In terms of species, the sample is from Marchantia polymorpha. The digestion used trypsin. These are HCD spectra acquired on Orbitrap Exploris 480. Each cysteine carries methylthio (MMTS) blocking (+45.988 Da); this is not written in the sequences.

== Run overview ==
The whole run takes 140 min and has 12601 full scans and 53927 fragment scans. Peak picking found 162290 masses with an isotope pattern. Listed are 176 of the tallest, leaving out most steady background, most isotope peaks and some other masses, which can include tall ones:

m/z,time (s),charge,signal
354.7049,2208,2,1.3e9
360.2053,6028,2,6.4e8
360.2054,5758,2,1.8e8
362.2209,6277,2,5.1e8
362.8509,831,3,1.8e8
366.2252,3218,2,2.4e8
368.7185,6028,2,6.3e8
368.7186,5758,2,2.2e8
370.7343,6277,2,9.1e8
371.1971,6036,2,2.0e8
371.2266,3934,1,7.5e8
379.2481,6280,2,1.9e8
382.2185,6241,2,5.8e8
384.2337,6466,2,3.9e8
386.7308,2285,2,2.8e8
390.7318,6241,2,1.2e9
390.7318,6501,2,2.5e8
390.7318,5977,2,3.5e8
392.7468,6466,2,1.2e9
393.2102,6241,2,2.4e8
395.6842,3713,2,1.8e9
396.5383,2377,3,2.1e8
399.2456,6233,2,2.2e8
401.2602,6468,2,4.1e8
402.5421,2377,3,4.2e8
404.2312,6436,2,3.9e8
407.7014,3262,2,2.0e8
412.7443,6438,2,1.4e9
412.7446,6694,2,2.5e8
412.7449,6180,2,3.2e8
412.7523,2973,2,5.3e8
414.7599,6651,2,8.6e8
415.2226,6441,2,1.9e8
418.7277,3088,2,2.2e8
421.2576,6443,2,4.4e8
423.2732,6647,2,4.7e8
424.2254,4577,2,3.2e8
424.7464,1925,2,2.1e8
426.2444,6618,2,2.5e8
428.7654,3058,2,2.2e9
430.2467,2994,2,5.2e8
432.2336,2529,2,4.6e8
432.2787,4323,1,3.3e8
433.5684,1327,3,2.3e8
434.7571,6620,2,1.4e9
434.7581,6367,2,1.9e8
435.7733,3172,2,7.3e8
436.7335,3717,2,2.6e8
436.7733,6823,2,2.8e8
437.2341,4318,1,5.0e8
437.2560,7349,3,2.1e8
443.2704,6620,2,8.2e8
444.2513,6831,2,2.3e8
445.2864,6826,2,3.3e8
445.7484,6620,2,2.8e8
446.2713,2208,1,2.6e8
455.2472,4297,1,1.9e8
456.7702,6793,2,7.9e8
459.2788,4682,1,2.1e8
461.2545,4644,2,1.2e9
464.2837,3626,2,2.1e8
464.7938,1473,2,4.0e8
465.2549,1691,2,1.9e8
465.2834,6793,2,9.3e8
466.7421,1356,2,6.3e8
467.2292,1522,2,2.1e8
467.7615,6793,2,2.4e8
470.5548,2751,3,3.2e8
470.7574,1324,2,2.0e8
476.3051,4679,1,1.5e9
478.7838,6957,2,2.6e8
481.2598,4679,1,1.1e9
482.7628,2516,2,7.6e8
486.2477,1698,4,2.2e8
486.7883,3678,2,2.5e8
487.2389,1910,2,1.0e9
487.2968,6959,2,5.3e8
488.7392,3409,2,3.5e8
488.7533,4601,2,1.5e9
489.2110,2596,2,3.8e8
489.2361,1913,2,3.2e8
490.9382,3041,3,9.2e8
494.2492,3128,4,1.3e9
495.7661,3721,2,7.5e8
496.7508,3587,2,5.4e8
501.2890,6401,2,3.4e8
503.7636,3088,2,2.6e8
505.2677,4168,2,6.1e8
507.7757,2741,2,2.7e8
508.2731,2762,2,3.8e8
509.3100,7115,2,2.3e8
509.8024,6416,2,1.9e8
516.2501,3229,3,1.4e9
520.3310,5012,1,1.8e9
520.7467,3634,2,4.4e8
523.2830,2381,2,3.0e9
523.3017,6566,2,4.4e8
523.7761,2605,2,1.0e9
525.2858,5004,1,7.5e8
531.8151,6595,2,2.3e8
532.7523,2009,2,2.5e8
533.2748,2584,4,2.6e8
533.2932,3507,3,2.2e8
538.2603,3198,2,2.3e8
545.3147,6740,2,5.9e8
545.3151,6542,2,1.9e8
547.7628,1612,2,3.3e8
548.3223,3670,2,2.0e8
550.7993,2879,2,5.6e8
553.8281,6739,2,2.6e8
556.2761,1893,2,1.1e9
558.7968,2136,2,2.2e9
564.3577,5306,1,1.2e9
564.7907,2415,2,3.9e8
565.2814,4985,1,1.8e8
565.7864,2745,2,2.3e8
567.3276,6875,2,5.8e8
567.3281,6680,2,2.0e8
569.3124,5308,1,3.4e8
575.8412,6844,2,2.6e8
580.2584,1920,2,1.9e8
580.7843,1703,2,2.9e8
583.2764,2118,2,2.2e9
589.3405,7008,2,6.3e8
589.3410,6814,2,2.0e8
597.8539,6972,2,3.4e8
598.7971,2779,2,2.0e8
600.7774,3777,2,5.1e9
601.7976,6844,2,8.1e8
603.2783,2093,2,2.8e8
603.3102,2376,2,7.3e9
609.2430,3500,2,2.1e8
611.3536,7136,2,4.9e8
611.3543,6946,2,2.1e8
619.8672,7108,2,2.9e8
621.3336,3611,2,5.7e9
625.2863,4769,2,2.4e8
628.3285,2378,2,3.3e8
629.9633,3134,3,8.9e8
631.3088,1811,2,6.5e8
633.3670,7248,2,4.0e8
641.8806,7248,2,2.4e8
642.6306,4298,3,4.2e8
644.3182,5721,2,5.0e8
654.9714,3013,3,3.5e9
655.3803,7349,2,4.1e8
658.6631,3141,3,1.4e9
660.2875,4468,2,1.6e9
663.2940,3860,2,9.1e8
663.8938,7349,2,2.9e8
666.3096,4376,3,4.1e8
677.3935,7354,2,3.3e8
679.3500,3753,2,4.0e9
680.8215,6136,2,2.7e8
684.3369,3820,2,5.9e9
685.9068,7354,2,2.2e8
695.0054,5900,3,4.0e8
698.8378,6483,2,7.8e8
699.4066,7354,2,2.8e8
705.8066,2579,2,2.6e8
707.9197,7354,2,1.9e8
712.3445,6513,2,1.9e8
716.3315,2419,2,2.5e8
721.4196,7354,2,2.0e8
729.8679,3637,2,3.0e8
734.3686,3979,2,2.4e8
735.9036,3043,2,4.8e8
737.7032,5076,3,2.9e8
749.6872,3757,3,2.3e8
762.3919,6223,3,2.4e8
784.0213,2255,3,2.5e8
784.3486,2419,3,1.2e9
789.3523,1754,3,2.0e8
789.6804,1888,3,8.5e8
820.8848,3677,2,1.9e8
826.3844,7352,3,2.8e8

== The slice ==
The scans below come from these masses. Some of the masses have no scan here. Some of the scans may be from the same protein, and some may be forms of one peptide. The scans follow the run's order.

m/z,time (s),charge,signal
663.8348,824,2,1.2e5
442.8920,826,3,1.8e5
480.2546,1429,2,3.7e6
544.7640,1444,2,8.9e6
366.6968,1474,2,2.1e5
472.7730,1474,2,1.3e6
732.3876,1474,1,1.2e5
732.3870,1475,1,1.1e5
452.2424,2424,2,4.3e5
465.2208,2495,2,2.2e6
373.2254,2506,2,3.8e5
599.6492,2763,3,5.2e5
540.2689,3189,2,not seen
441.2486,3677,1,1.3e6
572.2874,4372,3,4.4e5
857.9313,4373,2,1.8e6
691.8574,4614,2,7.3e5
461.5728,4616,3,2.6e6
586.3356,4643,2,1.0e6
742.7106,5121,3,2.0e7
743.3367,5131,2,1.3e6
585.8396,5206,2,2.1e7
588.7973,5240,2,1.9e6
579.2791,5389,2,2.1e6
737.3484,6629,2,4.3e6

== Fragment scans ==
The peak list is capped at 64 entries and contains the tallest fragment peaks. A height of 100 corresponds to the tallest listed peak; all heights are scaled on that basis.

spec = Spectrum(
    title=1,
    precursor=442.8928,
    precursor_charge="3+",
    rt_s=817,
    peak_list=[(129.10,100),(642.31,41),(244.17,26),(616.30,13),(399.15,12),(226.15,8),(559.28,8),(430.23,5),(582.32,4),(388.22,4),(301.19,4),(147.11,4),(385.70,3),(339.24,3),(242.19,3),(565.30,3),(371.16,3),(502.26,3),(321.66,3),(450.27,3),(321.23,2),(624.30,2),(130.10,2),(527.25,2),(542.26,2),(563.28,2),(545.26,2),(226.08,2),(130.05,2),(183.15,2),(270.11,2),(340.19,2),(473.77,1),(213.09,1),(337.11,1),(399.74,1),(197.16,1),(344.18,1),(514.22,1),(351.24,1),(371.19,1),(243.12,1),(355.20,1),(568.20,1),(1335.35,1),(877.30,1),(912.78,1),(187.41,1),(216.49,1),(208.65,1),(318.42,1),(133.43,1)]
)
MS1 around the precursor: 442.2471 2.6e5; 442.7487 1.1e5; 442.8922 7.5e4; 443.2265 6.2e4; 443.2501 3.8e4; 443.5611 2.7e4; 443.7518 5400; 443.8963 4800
Rank 1: KPIENEGGNSGPK [0.99]
Source protein: Era-type G domain-containing protein (AXG93_1040s1460, A0A176VGG6)
Assignments: 129.10 y1-H2O | 147.11 y1 | 226.15 b2 | 243.12 y5-NH3++ | 244.17 y2 | 301.19 y3 | 321.23 b3-H2O | 339.24 b3 | 340.19 int(PIE) | 388.22 y4 | 450.27 b4-H2O | 502.26 y5 | 542.26 b11++ | 559.28 y6 | 565.30 b5-NH3 | 582.32 b5 | 616.30 y7

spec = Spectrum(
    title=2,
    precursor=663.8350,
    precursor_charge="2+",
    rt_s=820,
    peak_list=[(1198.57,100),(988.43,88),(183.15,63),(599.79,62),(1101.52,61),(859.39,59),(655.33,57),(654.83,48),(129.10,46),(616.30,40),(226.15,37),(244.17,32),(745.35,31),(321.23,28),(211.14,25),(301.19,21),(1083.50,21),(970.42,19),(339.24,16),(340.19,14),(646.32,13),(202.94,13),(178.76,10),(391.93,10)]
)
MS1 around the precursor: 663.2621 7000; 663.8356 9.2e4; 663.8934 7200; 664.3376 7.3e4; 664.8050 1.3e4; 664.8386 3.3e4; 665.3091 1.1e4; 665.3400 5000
Same neutral mass as scan 1, in a different charge state and at about the same time. Shared peaks include that scan's b2, b3, y2, y3 and y7.
Rank 1: KPIENEGGNSGPK [0.99]
Source protein: Era-type G domain-containing protein (AXG93_1040s1460, A0A176VGG6)
Assignments: 129.10 y1-H2O | 183.15 int(PI-CO) | 211.14 int(PI) | 226.15 b2 | 244.17 y2 | 301.19 y3 | 321.23 b3-H2O | 339.24 b3 | 340.19 int(PIE) | 599.79 y12++ | 616.30 y7 | 654.83 parent-H2O++ | 655.33 parent-NH3++ | 745.35 y8 | 859.39 y9 | 970.42 y10-H2O | 988.43 y10 | 1083.50 b11 | 1101.52 y11 | 1198.57 y12

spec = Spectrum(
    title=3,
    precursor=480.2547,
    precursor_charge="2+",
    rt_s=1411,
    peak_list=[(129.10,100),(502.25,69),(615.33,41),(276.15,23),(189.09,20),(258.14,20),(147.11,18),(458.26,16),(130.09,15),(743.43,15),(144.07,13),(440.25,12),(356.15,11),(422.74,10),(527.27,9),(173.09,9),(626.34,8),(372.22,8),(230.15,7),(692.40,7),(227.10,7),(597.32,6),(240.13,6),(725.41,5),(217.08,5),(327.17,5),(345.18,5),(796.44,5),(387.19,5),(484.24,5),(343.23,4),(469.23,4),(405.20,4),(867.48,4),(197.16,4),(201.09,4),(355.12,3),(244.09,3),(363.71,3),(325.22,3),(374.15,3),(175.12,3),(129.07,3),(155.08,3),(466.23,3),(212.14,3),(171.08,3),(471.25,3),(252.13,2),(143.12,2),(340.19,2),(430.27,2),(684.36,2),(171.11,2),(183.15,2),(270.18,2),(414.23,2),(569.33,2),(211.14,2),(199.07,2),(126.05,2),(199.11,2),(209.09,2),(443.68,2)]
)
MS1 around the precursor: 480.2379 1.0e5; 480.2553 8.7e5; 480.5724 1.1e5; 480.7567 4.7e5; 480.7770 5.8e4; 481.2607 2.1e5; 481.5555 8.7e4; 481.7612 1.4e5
Rank 1: DTKLPEEK [0.99]
Source protein: Uncharacterized protein (AXG93_773s1860, A0A176WCI0)
Assignments: 129.10 y1-H2O | 130.09 y1-NH3 | 147.11 y1 | 183.15 int(LP-CO) | 189.09 a2 | 199.07 b2-H2O | 199.11 int(PE-CO) | 209.09 int(PE-H2O) | 211.14 int(LP) | 212.14 int(TK-H2O) | 217.08 b2 | 227.10 int(PE) | 230.15 int(TK) | 258.14 y2-H2O | 276.15 y2 | 325.22 int(TKL-H2O) | 327.17 b3-H2O | 340.19 int(LPE) | 343.23 int(TKL) | 345.18 b3 | 356.15 int(PEE) | 363.71 y6-NH3++ | 372.22 y6++ | 387.19 y3-H2O | 405.20 y3 | 422.74 y7++ | 430.27 a4 | 440.25 b4-H2O | 458.26 b4 | 469.23 int(LPEE) | 471.25 parent-H2O++ | 484.24 y4-H2O | 502.25 y4 | 597.32 y5-H2O | 615.33 y5 | 684.36 b6 | 743.43 y6
Probably mixed in: AEQDQAAVVSHQR [z=3] - 175.12 y1 | 201.09 b2 | 527.27 y4 | 626.34 y5 | 725.41 y6 | 796.44 y7 | 867.48 y8

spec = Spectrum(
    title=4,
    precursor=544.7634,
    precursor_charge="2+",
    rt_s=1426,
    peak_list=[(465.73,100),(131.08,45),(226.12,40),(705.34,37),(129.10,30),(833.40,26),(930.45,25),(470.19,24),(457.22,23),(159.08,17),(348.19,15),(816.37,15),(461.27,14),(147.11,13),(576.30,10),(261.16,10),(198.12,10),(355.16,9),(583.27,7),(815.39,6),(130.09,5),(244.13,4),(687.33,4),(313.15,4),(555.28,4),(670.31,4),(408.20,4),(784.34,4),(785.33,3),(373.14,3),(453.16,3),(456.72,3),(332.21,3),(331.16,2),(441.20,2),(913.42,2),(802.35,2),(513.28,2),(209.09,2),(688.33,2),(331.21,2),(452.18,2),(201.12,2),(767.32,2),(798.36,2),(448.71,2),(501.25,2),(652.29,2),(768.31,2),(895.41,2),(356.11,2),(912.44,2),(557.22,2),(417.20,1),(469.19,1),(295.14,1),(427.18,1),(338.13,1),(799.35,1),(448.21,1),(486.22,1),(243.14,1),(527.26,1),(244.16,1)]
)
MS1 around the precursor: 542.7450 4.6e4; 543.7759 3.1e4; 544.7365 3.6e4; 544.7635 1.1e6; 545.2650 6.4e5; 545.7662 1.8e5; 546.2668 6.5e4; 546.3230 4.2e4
Rank 1: SAPQEDISNK [0.99]
Source protein: Uncharacterized protein (AXG93_773s1860, A0A176WCI0)
Assignments: 129.10 y1-H2O | 130.09 y1-NH3 | 131.08 a2 | 147.11 y1 | 159.08 b2 | 198.12 int(PQ-CO) | 201.12 int(IS) | 226.12 int(PQ) | 243.14 y2-H2O | 244.13 y2-NH3 | 261.16 y2 | 331.16 y3-NH3 | 348.19 y3 | 355.16 int(PQE) | 373.14 int(QED) | 408.20 y7-H2O++ | 417.20 y7++ | 456.72 y8-H2O++ | 457.22 y8-NH3++ | 461.27 y4 | 465.73 y8++ | 470.19 int(PQED) | 486.22 int(QEDI) | 501.25 y9++ | 576.30 y5 | 583.27 int(PQEDI) | 670.31 int(PQEDIS) | 687.33 y6-H2O | 705.34 y6 | 815.39 y7-H2O | 816.37 y7-NH3 | 833.40 y7 | 912.44 y8-H2O | 913.42 y8-NH3 | 930.45 y8

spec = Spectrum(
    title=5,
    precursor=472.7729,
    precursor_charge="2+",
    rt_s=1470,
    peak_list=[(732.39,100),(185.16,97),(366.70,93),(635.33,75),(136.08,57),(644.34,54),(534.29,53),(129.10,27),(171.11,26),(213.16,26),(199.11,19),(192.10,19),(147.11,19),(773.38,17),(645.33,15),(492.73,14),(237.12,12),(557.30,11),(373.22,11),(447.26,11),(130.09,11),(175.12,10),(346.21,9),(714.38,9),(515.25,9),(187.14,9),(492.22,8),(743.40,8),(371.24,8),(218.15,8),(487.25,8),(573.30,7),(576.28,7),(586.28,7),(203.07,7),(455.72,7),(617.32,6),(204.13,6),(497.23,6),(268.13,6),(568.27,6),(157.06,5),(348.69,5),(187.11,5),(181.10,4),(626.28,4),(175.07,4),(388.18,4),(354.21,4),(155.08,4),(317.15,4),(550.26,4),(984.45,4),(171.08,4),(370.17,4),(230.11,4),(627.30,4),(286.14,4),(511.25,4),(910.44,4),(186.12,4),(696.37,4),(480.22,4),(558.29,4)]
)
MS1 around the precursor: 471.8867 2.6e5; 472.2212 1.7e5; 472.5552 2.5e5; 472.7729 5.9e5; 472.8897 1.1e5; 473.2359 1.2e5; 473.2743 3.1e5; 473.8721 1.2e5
Rank 1: IVPTSTGAAK [0.99]
Source protein: Glyceraldehyde-3-phosphate dehydrogenase (AXG93_4577s1050, A0A176W4W7)
Assignments: 129.10 y1-H2O | 130.09 y1-NH3 | 147.11 y1 | 171.11 int(PT-CO) | 181.10 int(PT-H2O) | 185.16 a2 | 199.11 int(PT) | 213.16 b2 | 218.15 y2 | 230.11 int(TGA) | 268.13 int(PTS-H2O) | 286.14 int(PTS) | 317.15 int(STGA) | 346.21 y4 | 366.70 y8++ | 447.26 y5 | 515.25 int(PTSTGA) | 534.29 y6 | 617.32 y7-H2O | 635.33 y7 | 714.38 y8-H2O | 732.39 y8

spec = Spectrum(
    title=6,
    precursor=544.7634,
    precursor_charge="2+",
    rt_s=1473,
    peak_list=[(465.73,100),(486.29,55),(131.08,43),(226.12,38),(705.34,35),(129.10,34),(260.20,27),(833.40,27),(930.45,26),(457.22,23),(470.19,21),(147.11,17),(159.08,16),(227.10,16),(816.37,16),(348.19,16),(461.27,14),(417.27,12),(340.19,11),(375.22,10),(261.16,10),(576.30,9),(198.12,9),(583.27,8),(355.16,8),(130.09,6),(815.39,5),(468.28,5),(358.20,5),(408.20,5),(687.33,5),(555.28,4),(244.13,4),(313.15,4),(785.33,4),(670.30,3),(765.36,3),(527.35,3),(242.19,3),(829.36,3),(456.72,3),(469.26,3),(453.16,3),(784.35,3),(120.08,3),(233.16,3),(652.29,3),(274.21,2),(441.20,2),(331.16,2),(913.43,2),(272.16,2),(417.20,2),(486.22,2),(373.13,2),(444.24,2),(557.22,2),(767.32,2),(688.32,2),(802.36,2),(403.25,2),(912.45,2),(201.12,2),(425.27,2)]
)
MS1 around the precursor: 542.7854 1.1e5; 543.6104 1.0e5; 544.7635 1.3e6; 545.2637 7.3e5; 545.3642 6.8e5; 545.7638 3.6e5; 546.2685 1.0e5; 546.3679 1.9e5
The same precursor as scan 4. Recurring here: scan 4's y3, y4, y5, y6, y7, y7++, y8 and y8++.
Rank 1: SAPQEDISNK [0.99]
Source protein: Uncharacterized protein (AXG93_773s1860, A0A176WCI0)
Assignments: 129.10 y1-H2O | 130.09 y1-NH3 | 131.08 a2 | 147.11 y1 | 159.08 b2 | 198.12 int(PQ-CO) | 201.12 int(IS) | 226.12 int(PQ) | 244.13 y2-NH3 | 261.16 y2 | 331.16 y3-NH3 | 348.19 y3 | 355.16 int(PQE) | 373.13 int(QED) | 408.20 y7-H2O++ | 417.20 y7++ | 444.24 y4-NH3 | 456.72 y8-H2O++ | 457.22 y8-NH3++ | 461.27 y4 | 465.73 y8++ | 470.19 int(PQED) | 486.22 int(QEDI) | 576.30 y5 | 583.27 int(PQEDI) | 670.30 int(PQEDIS) | 687.33 y6-H2O | 705.34 y6 | 815.39 y7-H2O | 816.37 y7-NH3 | 833.40 y7 | 912.45 y8-H2O | 913.43 y8-NH3 | 930.45 y8

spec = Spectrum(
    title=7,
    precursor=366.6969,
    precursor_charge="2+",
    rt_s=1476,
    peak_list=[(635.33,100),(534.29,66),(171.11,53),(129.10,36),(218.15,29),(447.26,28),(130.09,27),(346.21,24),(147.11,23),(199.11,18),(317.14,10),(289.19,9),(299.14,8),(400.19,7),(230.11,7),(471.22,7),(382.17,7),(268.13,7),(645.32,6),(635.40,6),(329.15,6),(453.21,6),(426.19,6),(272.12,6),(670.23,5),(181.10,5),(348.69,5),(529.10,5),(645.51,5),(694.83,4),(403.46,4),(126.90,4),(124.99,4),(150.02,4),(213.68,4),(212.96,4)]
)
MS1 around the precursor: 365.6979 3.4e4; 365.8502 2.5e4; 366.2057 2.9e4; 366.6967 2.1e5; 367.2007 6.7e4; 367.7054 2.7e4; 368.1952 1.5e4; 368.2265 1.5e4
Relative to scan 5, this peptide measures about 212.15 Da lighter. The two peak together, so the shorter may have broken off the longer in the ion source. Shared peaks include scan 5's y1, y2, y4, y5, y6 and y7.
Rank 1: PTSTGAAK [0.99]
Source protein: Glyceraldehyde-3-phosphate dehydrogenase (AXG93_4577s1050, A0A176W4W7)
Assignments: 129.10 y1-H2O | 130.09 y1-NH3 | 147.11 y1 | 171.11 a2 | 181.10 b2-H2O | 199.11 b2 | 218.15 y2 | 230.11 int(TGA) | 268.13 b3-H2O | 289.19 y3 | 317.14 int(STGA) | 346.21 y4 | 426.19 b5-H2O | 447.26 y5 | 534.29 y6 | 635.33 y7

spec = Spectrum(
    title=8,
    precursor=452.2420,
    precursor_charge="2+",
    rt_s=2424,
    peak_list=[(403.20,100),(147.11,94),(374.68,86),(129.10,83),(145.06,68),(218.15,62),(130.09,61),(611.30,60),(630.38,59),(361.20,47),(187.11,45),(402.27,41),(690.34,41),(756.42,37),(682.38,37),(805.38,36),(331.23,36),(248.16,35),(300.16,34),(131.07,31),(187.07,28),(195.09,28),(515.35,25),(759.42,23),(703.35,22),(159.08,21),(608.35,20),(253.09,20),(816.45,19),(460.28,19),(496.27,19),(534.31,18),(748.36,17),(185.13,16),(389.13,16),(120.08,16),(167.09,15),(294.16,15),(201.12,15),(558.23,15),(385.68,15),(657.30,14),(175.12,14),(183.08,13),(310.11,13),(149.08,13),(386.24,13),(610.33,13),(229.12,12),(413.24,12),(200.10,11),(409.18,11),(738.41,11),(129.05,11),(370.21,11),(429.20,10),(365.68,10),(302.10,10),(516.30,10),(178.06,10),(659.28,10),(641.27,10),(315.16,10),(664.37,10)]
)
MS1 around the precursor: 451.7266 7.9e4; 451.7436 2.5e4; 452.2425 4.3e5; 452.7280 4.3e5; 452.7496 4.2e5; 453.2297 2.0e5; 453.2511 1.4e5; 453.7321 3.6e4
Rank 1: SGEDIALAK [0.99]
Source protein: DUF7906 domain-containing protein (Mp_4g06720, A0AAF6B749)
Assignments: 129.10 y1-H2O | 130.09 y1-NH3 | 145.06 b2 | 147.11 y1 | 201.12 y2-NH3 | 218.15 y2 | 300.16 int(DIA) | 302.10 int(GED) | 331.23 y3 | 389.13 b4 | 402.27 y4 | 413.24 int(DIAL) | 429.20 int(EDIA) | 515.35 y5 | 630.38 y6 | 759.42 y7 | 816.45 y8

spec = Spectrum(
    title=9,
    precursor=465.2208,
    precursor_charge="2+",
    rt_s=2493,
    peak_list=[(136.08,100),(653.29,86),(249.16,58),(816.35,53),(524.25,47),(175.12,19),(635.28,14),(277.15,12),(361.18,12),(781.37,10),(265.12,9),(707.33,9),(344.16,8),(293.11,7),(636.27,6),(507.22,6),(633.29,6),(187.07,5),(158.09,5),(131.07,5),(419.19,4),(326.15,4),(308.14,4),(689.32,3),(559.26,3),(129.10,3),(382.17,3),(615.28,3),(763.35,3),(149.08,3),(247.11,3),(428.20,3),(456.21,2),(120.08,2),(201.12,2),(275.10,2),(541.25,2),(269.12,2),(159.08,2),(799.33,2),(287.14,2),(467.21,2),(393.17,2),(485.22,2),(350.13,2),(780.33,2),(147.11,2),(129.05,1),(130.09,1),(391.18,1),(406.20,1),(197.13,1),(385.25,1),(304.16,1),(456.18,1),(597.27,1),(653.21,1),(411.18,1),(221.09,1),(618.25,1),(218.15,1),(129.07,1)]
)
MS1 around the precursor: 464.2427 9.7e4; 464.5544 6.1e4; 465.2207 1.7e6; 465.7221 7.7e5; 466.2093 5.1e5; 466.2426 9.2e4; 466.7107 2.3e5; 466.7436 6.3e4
Rank 1: LYEYGER [0.99]
Source protein: Apoptosis inhibitor 5 (Mp_6g20990, A0AAF6BUC7)
Assignments: 136.08 Y immonium | 158.09 y1-NH3 | 159.08 int(GE-CO) | 175.12 y1 | 187.07 int(GE) | 221.09 int(YG) | 249.16 a2 | 265.12 int(YE-CO) | 275.10 int(YE-H2O) | 277.15 b2 | 287.14 y2-NH3 | 293.11 int(YE) | 304.16 y2 | 344.16 y3-NH3 | 350.13 int(EYG) | 361.18 y3 | 406.20 b3 | 456.18 int(YEY) | 456.21 parent-H2O++ | 507.22 y4-NH3 | 524.25 y4 | 635.28 y5-H2O | 653.29 y5 | 799.33 y6-NH3 | 816.35 y6

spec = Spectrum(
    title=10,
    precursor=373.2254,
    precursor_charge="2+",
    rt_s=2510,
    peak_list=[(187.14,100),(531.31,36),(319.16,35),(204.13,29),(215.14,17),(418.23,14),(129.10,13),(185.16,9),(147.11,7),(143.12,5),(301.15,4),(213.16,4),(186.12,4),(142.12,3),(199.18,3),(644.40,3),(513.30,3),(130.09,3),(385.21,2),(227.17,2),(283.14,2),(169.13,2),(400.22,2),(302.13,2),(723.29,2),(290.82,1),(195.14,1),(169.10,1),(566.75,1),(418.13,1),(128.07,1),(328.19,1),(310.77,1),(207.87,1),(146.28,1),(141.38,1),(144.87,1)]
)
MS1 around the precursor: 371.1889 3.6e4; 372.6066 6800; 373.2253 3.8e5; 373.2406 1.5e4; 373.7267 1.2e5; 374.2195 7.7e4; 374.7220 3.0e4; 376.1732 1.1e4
Rank 1: TLLVDGK [0.99]
Source protein: a variant or close relative of Glyceraldehyde-3-phosphate dehydrogenase (AXG93_4577s1050, A0A176W4W7)
Assignments: 129.10 y1-H2O | 130.09 y1-NH3 | 147.11 y1 | 185.16 int(LV-CO) | 186.12 y2-H2O | 187.14 a2 | 199.18 int(LL-CO) | 204.13 y2 | 213.16 int(LV) | 215.14 b2 | 227.17 int(LL) | 301.15 y3-H2O | 302.13 y3-NH3 | 319.16 y3 | 328.19 int(LVD) | 385.21 int(LVDG) | 400.22 y4-H2O | 418.23 y4 | 513.30 y5-H2O | 531.31 y5 | 644.40 y6

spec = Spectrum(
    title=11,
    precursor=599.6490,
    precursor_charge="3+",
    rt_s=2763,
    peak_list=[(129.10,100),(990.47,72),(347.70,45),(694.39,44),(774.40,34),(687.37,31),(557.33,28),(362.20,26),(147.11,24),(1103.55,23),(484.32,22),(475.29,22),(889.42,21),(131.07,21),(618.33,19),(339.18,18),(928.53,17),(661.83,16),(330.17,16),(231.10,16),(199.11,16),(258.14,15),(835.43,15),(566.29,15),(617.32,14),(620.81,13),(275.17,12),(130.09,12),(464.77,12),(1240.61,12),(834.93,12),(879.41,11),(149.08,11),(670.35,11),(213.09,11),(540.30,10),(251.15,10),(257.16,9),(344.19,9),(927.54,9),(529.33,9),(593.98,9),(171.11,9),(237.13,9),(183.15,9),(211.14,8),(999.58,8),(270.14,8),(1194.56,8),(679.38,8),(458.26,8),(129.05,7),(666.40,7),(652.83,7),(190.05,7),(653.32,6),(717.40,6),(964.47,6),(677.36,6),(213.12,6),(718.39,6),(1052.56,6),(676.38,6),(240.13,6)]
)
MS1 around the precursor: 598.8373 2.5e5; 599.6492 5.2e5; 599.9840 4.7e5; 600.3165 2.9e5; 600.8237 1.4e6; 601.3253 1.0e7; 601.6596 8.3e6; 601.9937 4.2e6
Rank 1: KTEVVHITDSPDLSQK [0.99]
Source protein: DNA-binding protein RHL1 (AXG93_473s1080, A0A176W2G0)
Assignments: 129.10 y1-H2O | 130.09 y1-NH3 | 147.11 y1 | 213.09 int(PD) | 213.12 b2-NH3 | 231.10 int(TE) | 237.13 int(VH) | 251.15 int(HI) | 257.16 y2-H2O | 258.14 y2-NH3 | 275.17 y2 | 330.17 int(TEV) | 339.18 b6-NH3++ | 344.19 y6++ | 347.70 b6++ | 362.20 y3 | 458.26 b4 | 475.29 y4 | 529.33 a5 | 540.30 b5-NH3 | 557.33 b5 | 593.98 parent-NH3+++ | 620.81 y11++ | 652.83 b12-H2O++ | 653.32 b12-NH3++ | 661.83 b12++ | 666.40 a6 | 670.35 y12++ | 676.38 b6-H2O | 677.36 b6-NH3 | 687.37 y6 | 694.39 b6 | 774.40 y7 | 834.93 y15++ | 835.43 y15++ 13C | 889.42 y8 | 990.47 y9 | 1103.55 y10 | 1240.61 y11

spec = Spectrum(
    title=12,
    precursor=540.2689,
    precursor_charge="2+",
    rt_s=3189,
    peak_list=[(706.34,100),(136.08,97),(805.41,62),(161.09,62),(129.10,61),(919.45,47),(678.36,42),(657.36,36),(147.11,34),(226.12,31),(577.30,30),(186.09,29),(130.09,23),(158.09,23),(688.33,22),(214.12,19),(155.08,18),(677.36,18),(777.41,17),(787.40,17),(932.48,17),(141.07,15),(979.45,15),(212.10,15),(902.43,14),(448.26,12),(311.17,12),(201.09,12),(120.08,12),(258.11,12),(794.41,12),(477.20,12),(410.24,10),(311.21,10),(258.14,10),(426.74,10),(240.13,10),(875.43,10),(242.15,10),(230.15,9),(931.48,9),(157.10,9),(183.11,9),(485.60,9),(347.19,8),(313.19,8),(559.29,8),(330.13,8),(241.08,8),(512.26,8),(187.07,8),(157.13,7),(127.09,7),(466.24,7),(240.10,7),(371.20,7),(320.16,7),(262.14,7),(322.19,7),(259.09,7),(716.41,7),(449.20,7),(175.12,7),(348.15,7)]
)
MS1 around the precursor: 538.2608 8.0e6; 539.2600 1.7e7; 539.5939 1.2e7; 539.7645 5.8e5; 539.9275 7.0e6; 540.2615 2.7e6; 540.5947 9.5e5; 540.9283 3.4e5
Rank 1: KTFAEEVNAA [0.99]
Source protein: Glyceraldehyde-3-phosphate dehydrogenase (AXG93_4577s1050, A0A176W4W7)
Assignments: 120.08 F immonium | 161.09 y2 | 230.15 b2 | 258.11 y3-NH3 | 320.16 int(TFA) | 330.13 int(AEE) | 348.15 int(FAE) | 448.26 b4 | 449.20 int(TFAE) | 477.20 int(FAEE) | 559.29 b5-H2O | 577.30 b5 | 688.33 b6-H2O | 706.34 b6 | 777.41 a7 | 787.40 b7-H2O | 805.41 b7 | 902.43 b8-NH3 | 919.45 b8

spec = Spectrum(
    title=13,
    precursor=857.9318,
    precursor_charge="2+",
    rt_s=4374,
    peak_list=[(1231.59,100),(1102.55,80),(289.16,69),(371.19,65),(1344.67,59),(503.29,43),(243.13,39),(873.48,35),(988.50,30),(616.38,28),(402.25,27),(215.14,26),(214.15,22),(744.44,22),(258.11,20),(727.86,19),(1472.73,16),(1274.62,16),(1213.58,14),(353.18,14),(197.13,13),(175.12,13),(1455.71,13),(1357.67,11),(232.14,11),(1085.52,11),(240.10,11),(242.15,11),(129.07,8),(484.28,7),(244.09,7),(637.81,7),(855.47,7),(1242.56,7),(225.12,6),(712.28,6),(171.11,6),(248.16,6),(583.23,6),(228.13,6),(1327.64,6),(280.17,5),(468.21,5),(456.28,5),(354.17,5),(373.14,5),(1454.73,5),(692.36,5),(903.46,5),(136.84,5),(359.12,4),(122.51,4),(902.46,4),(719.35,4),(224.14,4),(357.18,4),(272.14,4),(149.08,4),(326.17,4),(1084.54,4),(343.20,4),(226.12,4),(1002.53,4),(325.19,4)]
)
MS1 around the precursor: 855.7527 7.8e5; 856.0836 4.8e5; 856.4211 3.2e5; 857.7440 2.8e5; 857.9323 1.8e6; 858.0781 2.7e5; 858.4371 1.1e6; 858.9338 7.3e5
Rank 1: IEQLENDEQLTIGGR [0.99]
Source protein: Amino acid transporter transmembrane domain-containing protein (AXG93_1955s1050, A0A176VZ94)
Assignments: 171.11 int(IG) | 175.12 y1 | 214.15 int(QL-CO) | 215.14 a2 | 225.12 b2-H2O | 228.13 int(IGG) | 232.14 y2 | 240.10 int(EQ-H2O) | 242.15 int(QL) | 243.13 b2 | 244.09 int(EN) | 258.11 int(EQ) | 272.14 y3-NH3 | 289.16 y3 | 343.20 a3 | 353.18 b3-H2O | 354.17 b3-NH3 | 357.18 int(LEN) | 359.12 int(END) | 371.19 b3 | 373.14 int(DEQ) | 402.25 y4 | 456.28 a4 | 484.28 b4 | 503.29 y5 | 616.38 y6 | 727.86 y13-H2O++ | 744.44 y7 | 855.47 y8-H2O | 873.48 y8 | 988.50 y9 | 1084.54 y10-H2O | 1085.52 y10-NH3 | 1102.55 y10 | 1213.58 y11-H2O | 1231.59 y11 | 1327.64 y12-NH3 | 1344.67 y12 | 1454.73 y13-H2O | 1455.71 y13-NH3 | 1472.73 y13

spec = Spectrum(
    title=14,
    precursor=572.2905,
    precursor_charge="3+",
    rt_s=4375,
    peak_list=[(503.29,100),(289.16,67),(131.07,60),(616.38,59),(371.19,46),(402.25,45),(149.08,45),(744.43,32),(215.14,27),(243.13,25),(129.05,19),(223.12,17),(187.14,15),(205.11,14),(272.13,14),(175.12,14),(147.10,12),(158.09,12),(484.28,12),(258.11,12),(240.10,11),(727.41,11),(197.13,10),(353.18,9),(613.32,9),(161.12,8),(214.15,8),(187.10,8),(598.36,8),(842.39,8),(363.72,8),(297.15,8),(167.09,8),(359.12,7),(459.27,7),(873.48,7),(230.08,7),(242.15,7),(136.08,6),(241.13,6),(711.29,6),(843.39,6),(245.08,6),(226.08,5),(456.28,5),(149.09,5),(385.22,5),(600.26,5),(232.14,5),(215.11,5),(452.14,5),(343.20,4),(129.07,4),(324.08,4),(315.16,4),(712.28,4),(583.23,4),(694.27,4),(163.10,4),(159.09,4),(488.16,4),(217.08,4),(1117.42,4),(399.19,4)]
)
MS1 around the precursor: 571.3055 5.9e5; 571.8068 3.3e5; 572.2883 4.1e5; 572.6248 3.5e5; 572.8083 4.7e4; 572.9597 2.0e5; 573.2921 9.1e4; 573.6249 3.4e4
Same neutral mass as scan 13, at another charge and at about the same time. The peaks in common include that scan's y1, y2, y3, y4, y5, y6, y7 and y8.
Rank 1: IEQLENDEQLTIGGR [0.99]
Source protein: Amino acid transporter transmembrane domain-containing protein (AXG93_1955s1050, A0A176VZ94)
Assignments: 158.09 y1-NH3 | 175.12 y1 | 214.15 int(QL-CO) | 215.11 y2-NH3 | 215.14 a2 | 217.08 int(DE-CO) | 230.08 int(ND) | 232.14 y2 | 240.10 int(EQ-H2O) | 242.15 int(QL) | 243.13 b2 | 245.08 int(DE) | 258.11 int(EQ) | 272.13 y3-NH3 | 289.16 y3 | 343.20 a3 | 353.18 b3-H2O | 359.12 int(END) | 363.72 y7-H2O++ | 371.19 b3 | 385.22 y4-NH3 | 402.25 y4 | 456.28 a4 | 484.28 b4 | 488.16 int(ENDE) | 503.29 y5 | 598.36 y6-H2O | 613.32 b5 | 616.38 y6 | 727.41 y7-NH3 | 744.43 y7 | 842.39 b7 | 873.48 y8

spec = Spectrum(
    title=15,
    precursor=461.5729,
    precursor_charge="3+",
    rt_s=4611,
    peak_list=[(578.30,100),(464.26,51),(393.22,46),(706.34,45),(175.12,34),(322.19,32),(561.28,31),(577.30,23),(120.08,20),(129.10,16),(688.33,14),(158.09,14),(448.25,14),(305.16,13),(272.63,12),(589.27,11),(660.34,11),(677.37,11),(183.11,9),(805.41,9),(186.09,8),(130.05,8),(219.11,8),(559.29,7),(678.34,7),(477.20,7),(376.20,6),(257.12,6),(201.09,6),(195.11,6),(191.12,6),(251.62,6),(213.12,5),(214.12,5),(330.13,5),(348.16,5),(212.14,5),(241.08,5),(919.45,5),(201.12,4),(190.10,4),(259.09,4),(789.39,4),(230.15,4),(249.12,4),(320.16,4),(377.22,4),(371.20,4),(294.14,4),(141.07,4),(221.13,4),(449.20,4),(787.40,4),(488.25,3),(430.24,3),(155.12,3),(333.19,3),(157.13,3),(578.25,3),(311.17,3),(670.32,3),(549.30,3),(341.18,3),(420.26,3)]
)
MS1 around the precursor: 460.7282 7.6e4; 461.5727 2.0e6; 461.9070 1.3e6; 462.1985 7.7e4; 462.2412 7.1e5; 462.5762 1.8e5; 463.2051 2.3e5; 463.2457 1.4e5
Relative to scan 12, the neutral mass is about 303.17 Da heavier. Shared peaks include scan 12's b2, b4, b5, b6, b7 and b8. Shifted by that mass: that scan's y2 to 464.26 (y4 here).
Rank 1: KTFAEEVNAAFR [0.99]
Source protein: Glyceraldehyde-3-phosphate dehydrogenase (AXG93_4577s1050, A0A176W4W7)
Assignments: 120.08 F immonium | 158.09 y1-NH3 | 175.12 y1 | 186.09 int(NA) | 191.12 int(FA-CO) | 201.09 int(AE) | 212.14 b2-H2O | 213.12 b2-NH3 | 214.12 int(VN) | 219.11 int(FA) | 221.13 int(TF-CO) | 230.15 b2 | 241.08 int(EE-H2O) | 249.12 int(TF) | 257.12 int(NAA) | 259.09 int(EE) | 305.16 y2-NH3 | 320.16 int(TFA) | 322.19 y2 | 330.13 int(AEE) | 348.16 int(FAE) | 376.20 y3-NH3 | 377.22 b3 | 393.22 y3 | 420.26 a4 | 430.24 b4-H2O | 448.25 b4 | 449.20 int(TFAE) | 464.26 y4 | 477.20 int(FAEE) | 549.30 a5 | 559.29 b5-H2O | 561.28 y5-NH3 | 577.30 b5 | 578.30 y5 | 660.34 y6-NH3 | 677.37 y6 | 678.34 a6 | 688.33 b6-H2O | 706.34 b6 | 787.40 b7-H2O | 789.39 y7-NH3 | 805.41 b7 | 919.45 b8

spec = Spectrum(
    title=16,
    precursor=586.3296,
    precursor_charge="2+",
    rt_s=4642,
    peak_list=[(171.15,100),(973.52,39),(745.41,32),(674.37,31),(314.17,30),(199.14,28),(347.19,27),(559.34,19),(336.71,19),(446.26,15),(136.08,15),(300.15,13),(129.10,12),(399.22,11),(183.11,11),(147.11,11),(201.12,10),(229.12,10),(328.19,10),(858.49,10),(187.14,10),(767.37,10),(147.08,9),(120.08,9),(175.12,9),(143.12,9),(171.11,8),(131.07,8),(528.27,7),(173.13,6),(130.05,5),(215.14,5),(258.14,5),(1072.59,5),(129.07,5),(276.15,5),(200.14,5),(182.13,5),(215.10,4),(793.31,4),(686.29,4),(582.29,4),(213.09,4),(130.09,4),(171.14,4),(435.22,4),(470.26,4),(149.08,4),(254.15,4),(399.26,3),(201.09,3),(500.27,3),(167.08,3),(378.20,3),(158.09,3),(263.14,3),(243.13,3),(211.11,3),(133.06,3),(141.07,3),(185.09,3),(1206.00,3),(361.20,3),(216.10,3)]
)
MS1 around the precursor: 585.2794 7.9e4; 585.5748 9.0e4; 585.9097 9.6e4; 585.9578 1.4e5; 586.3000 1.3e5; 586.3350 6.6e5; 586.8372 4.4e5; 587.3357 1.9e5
Rank 1: VVDLAN[Deamidated]LVAEK [0.99]
Source protein: Glyceraldehyde-3-phosphate dehydrogenase (AXG93_4577s1050, A0A176W4W7)
Assignments: 129.10 y1-H2O | 130.09 y1-NH3 | 143.12 int(VA-CO) | 147.11 y1 | 171.11 int(VA) | 171.15 a2 | 199.14 b2 | 201.09 int(AE) | 201.12 int(DL-CO) | 215.10 int(VD) | 229.12 int(DL) | 258.14 y2-H2O | 276.15 y2 | 300.15 int(DLA) | 314.17 b3 | 328.19 int(VDL) | 347.19 y3 | 399.22 int(VDLA) | 446.26 y4 | 559.34 y5 | 674.37 y6 | 745.41 y7 | 858.49 y8 | 973.52 y9 | 1072.59 y10

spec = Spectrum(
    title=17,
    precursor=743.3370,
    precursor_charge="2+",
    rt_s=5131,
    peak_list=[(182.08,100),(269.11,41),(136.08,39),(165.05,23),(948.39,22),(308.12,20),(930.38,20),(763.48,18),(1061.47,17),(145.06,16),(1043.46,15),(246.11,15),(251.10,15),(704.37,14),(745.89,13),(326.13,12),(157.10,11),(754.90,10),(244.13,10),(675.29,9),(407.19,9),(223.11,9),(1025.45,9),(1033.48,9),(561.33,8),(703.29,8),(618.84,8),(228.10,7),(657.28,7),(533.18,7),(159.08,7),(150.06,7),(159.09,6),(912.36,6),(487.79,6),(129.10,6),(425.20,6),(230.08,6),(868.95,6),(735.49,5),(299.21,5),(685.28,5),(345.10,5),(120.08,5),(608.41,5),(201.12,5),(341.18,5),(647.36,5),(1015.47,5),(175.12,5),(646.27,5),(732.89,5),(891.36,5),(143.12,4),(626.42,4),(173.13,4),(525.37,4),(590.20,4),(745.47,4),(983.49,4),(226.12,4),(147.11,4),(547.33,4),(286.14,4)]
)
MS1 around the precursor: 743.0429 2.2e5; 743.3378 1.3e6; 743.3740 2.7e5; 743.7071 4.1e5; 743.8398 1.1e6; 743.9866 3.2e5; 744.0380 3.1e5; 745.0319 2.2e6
Rank 1: TGSLGGSDTDGIVGSY [0.99]
Source protein: Amino acid transporter transmembrane domain-containing protein (AXG93_1955s1050, A0A176VZ94)
Assignments: 129.10 int(VG-CO) | 136.08 Y immonium | 145.06 int(GS) | 157.10 int(VG) | 159.08 b2 | 173.13 int(SL-CO) | 182.08 y1 | 201.12 int(SL) | 226.12 int(VGS-H2O) | 228.10 b3-H2O | 244.13 int(VGS) | 246.11 b3 | 251.10 y2-H2O | 269.11 y2 | 286.14 int(DGI) | 308.12 y3-H2O | 326.13 y3 | 341.18 b4-H2O | 407.19 y4-H2O | 425.20 y4 | 657.28 b8-H2O | 675.29 b8 | 891.36 b10 | 930.38 b11-H2O | 948.39 b11 | 1033.48 a12 | 1043.46 b12-H2O | 1061.47 b12

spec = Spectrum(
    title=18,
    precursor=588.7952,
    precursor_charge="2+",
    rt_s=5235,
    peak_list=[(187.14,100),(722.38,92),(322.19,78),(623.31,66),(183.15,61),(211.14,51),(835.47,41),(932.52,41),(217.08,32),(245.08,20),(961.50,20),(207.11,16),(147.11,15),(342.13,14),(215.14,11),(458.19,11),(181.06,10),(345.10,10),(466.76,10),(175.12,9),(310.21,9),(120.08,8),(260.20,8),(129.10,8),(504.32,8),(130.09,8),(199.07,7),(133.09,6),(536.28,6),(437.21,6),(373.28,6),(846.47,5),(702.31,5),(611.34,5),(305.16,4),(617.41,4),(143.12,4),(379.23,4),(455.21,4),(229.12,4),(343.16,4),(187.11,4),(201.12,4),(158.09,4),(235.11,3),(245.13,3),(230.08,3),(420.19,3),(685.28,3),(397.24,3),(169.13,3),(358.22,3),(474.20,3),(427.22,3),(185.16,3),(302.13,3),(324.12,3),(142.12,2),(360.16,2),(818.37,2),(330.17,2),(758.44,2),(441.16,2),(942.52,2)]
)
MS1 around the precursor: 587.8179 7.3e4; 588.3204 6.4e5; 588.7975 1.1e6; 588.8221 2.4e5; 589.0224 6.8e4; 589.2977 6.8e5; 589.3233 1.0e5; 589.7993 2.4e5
Rank 1: DEPLVSVDFR [0.99]
Source protein: Glyceraldehyde-3-phosphate dehydrogenase (AXG93_4577s1050, A0A176W4W7)
Assignments: 120.08 F immonium | 158.09 y1-NH3 | 175.12 y1 | 183.15 int(PL-CO) | 187.11 int(VS) | 211.14 int(PL) | 217.08 a2 | 245.08 b2 | 302.13 int(SVD) | 305.16 y2-NH3 | 310.21 int(PLV) | 322.19 y2 | 324.12 b3-H2O | 342.13 b3 | 397.24 int(PLVS) | 420.19 y3-NH3 | 427.22 a4 | 437.21 y3 | 455.21 b4 | 466.76 y8++ | 536.28 y4 | 611.34 int(PLVSVD) | 623.31 y5 | 722.38 y6 | 835.47 y7 | 932.52 y8

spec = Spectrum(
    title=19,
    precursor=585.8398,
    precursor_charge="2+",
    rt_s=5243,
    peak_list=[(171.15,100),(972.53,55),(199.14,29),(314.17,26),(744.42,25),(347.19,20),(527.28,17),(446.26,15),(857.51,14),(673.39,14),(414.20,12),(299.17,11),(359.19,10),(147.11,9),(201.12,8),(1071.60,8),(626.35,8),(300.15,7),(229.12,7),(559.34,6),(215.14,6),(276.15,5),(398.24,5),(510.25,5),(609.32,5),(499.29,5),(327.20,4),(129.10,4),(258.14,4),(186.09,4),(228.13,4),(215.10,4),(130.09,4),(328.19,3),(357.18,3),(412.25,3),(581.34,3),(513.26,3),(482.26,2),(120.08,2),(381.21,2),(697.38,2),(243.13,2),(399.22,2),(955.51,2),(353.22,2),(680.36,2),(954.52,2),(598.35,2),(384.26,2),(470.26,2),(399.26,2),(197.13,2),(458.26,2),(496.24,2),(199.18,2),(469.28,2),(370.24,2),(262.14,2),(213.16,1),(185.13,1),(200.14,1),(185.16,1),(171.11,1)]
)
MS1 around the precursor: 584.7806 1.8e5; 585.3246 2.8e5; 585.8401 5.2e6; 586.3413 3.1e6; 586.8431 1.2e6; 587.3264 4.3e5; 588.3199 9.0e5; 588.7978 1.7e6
Against scan 16, the neutral mass is about 0.98 Da lighter. Shared peaks include scan 16's b2, b3, y1, y2, y3, y4 and y5. Moved by the same mass: that scan's y6 to 673.39, y7 to 744.42, y8 to 857.51, y9 to 972.53, y10 to 1071.60.
Rank 1: VVDLANLVAEK [0.99]
Source protein: Glyceraldehyde-3-phosphate dehydrogenase (AXG93_4577s1050, A0A176W4W7)
Assignments: 129.10 y1-H2O | 130.09 y1-NH3 | 147.11 y1 | 171.11 int(VA) | 171.15 a2 | 185.13 int(LA) | 185.16 int(LV-CO) | 186.09 int(AN) | 199.14 b2 | 200.14 int(NL-CO) | 201.12 int(DL-CO) | 213.16 int(LV) | 215.10 int(VD) | 228.13 int(NL) | 229.12 int(DL) | 258.14 y2-H2O | 276.15 y2 | 299.17 int(LAN) | 300.15 int(DLA) | 314.17 b3 | 327.20 int(NLV) | 328.19 int(VDL) | 347.19 y3 | 398.24 int(ANLV) | 399.22 int(VDLA) | 412.25 int(LANL) | 414.20 int(DLAN) | 446.26 y4 | 559.34 y5 | 673.39 y6 | 744.42 y7 | 857.51 y8 | 954.52 y9-H2O | 955.51 y9-NH3 | 972.53 y9 | 1071.60 y10

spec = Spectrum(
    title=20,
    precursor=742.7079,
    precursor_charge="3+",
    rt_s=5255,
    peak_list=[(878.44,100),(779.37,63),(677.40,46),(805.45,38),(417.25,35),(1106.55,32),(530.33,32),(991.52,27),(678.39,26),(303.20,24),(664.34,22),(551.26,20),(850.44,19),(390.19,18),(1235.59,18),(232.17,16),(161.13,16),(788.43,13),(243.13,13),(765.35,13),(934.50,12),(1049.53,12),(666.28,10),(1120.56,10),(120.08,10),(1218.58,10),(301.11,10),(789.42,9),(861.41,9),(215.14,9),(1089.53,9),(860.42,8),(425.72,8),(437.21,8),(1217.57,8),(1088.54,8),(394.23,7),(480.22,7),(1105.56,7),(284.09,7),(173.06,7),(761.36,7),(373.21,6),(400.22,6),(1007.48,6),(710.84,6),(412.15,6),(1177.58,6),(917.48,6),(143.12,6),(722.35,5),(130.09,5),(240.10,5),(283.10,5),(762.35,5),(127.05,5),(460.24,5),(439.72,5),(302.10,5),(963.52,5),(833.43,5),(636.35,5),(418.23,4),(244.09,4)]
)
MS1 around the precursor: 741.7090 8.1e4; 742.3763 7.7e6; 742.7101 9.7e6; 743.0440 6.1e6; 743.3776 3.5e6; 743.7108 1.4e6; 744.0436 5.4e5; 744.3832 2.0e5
Rank 1: QDHVDAVLGLM[Oxidation]DRLGHPAHK picked at isotope +1 [0.40]
Source protein: Smr domain-containing protein (Mp_3g12830, A0AAF6B072), if the peptide is right
Assignments: 130.09 y1-NH3 | 244.09 b2 | 439.72 b8++ | 480.22 b4 | 666.28 b6 | 765.35 b7 | 850.44 a8 | 860.42 b8-H2O | 861.41 b8-NH3 | 878.44 b8 | 991.52 y18++ | 1177.58 y10

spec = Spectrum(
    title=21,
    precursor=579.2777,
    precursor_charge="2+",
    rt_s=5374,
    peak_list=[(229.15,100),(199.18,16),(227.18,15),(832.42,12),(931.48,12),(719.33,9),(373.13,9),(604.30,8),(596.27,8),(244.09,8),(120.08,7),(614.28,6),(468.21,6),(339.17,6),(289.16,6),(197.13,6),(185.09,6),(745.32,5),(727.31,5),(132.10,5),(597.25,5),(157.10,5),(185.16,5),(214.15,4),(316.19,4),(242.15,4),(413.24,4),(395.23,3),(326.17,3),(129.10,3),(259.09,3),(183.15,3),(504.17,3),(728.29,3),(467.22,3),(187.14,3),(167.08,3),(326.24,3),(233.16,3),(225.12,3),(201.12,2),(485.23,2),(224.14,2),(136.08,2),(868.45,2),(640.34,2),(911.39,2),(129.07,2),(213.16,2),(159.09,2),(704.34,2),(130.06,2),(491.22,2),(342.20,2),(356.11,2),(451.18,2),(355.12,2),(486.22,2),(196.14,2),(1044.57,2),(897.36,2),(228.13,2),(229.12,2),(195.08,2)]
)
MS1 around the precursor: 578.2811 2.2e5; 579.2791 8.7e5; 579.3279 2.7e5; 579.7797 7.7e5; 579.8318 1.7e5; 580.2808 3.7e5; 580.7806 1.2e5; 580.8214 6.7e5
Rank 1: QLNEEMPSPL [0.99]
Source protein: Uncharacterized protein (AXG93_773s1860, A0A176WCI0)
Assignments: 132.10 y1 | 157.10 int(PS-CO) | 167.08 int(PS-H2O) | 185.09 int(PS) | 214.15 a2 | 224.14 b2-H2O | 225.12 b2-NH3 | 228.13 int(LN) | 229.15 y2 | 242.15 b2 | 244.09 int(NE) | 259.09 int(EE) | 316.19 y3 | 339.17 b3-NH3 | 355.12 int(NEE-H2O) | 373.13 int(NEE) | 395.23 y4-H2O | 413.24 y4 | 467.22 b4-H2O | 468.21 b4-NH3 | 485.23 b4 | 486.22 int(LNEE) | 504.17 int(NEEM) | 596.27 b5-H2O | 597.25 b5-NH3 | 614.28 b5 | 727.31 b6-H2O | 728.29 b6-NH3 | 745.32 b6 | 911.39 b8-H2O

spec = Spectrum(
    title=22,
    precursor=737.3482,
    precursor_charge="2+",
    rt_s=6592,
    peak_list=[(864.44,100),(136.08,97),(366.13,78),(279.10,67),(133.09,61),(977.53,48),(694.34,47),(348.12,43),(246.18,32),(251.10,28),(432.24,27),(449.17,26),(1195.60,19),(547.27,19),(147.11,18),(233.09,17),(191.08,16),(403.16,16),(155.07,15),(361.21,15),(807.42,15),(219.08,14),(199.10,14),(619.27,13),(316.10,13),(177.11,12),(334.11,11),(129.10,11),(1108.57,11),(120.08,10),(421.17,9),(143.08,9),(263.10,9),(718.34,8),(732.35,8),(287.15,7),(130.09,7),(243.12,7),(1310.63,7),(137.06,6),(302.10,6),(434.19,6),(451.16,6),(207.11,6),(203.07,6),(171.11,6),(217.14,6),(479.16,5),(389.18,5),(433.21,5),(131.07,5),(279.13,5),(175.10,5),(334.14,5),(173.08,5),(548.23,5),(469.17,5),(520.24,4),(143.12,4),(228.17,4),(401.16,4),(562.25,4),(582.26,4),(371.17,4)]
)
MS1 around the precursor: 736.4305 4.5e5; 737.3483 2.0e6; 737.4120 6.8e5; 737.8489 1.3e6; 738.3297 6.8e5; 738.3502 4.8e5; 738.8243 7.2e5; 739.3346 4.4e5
Rank 1: YDSMLGIFDADVK [0.99]
Source protein: Glyceraldehyde-3-phosphate dehydrogenase (AXG93_4577s1050, A0A176W4W7)
Assignments: 120.08 F immonium | 129.10 y1-H2O | 130.09 y1-NH3 | 136.08 Y immonium | 143.12 int(LG-CO) | 147.11 y1 | 171.11 int(LG) | 191.08 int(SM-CO) | 203.07 int(DS) | 219.08 int(SM) | 228.17 y2-H2O | 246.18 y2 | 251.10 a2 | 263.10 int(FD) | 279.10 b2 | 302.10 int(DAD) | 316.10 int(DSM-H2O) | 334.11 int(DSM) | 334.14 int(FDA) | 348.12 b3-H2O | 361.21 y3 | 366.13 b3 | 389.18 int(SMLG) | 401.16 int(DADV) | 432.24 y4 | 433.21 int(GIFD) | 449.17 int(FDAD) | 479.16 b4-H2O | 547.27 y5 | 694.34 y6 | 807.42 y7 | 864.44 y8 | 977.53 y9 | 1108.57 y10 | 1195.60 y11 | 1310.63 y12

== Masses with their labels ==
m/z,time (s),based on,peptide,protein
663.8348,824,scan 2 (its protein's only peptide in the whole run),KPIENEGGNSGPK,Era-type G domain-containing protein (A0A176VGG6) (rests on one peptide)
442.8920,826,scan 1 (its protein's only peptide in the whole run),KPIENEGGNSGPK,Era-type G domain-containing protein (A0A176VGG6) (rests on one peptide)
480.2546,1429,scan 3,DTKLPEEK,Uncharacterized protein (A0A176WCI0)
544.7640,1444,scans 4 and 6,SAPQEDISNK,Uncharacterized protein (A0A176WCI0)
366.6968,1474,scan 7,PTSTGAAK,Glyceraldehyde-3-phosphate dehydrogenase (A0A176W4W7)
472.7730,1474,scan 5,IVPTSTGAAK,Glyceraldehyde-3-phosphate dehydrogenase (A0A176W4W7)
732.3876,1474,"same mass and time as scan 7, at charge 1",PTSTGAAK,Glyceraldehyde-3-phosphate dehydrogenase (A0A176W4W7)
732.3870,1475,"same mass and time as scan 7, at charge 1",PTSTGAAK,Glyceraldehyde-3-phosphate dehydrogenase (A0A176W4W7)
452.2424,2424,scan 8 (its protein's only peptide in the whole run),SGEDIALAK,DUF7906 domain-containing protein (A0AAF6B749) (rests on one peptide)
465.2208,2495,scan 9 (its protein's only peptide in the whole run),LYEYGER,Apoptosis inhibitor 5 (A0AAF6BUC7) (rests on one peptide)
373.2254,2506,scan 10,TLLVDGK,a variant or close relative of Glyceraldehyde-3-phosphate dehydrogenase (A0A176W4W7)
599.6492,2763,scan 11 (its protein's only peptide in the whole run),KTEVVHITDSPDLSQK,DNA-binding protein RHL1 (A0A176W2G0) (rests on one peptide)
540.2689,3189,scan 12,KTFAEEVNAA,Glyceraldehyde-3-phosphate dehydrogenase (A0A176W4W7)
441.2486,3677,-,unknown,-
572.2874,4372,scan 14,IEQLENDEQLTIGGR,Amino acid transporter transmembrane domain-containing protein (A0A176VZ94)
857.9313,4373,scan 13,IEQLENDEQLTIGGR,Amino acid transporter transmembrane domain-containing protein (A0A176VZ94)
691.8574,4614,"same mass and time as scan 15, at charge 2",KTFAEEVNAAFR,Glyceraldehyde-3-phosphate dehydrogenase (A0A176W4W7)
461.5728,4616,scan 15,KTFAEEVNAAFR,Glyceraldehyde-3-phosphate dehydrogenase (A0A176W4W7)
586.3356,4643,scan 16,VVDLAN[Deamidated]LVAEK,Glyceraldehyde-3-phosphate dehydrogenase (A0A176W4W7)
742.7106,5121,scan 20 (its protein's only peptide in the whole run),QDHVDAVLGLM[Oxidation]DRLGHPAHK picked at isotope +1 (only a guess),"Smr domain-containing protein (A0AAF6B072), if the peptide is right (rests on one peptide)"
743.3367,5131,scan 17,TGSLGGSDTDGIVGSY,Amino acid transporter transmembrane domain-containing protein (A0A176VZ94)
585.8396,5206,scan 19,VVDLANLVAEK,Glyceraldehyde-3-phosphate dehydrogenase (A0A176W4W7)
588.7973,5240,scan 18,DEPLVSVDFR,Glyceraldehyde-3-phosphate dehydrogenase (A0A176W4W7)
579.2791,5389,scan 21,QLNEEMPSPL,Uncharacterized protein (A0A176WCI0)
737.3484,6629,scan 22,YDSMLGIFDADVK,Glyceraldehyde-3-phosphate dehydrogenase (A0A176W4W7)

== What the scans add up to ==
- Scans 3, 4, 6 and 21: 3 peptides of Uncharacterized protein (AXG93_773s1860, A0A176WCI0). These scans cover residues 332-359 of its 400 residues.
- Scans 5, 7, 10, 12, 15, 16, 18, 19 and 22: 8 peptides of Glyceraldehyde-3-phosphate dehydrogenase (AXG93_4577s1050, A0A176W4W7) or of its close relatives.
- Scans 13, 14 and 17: 2 peptides of Amino acid transporter transmembrane domain-containing protein (AXG93_1955s1050, A0A176VZ94). These scans cover residues 6-21 and 31-45 of its 706 residues.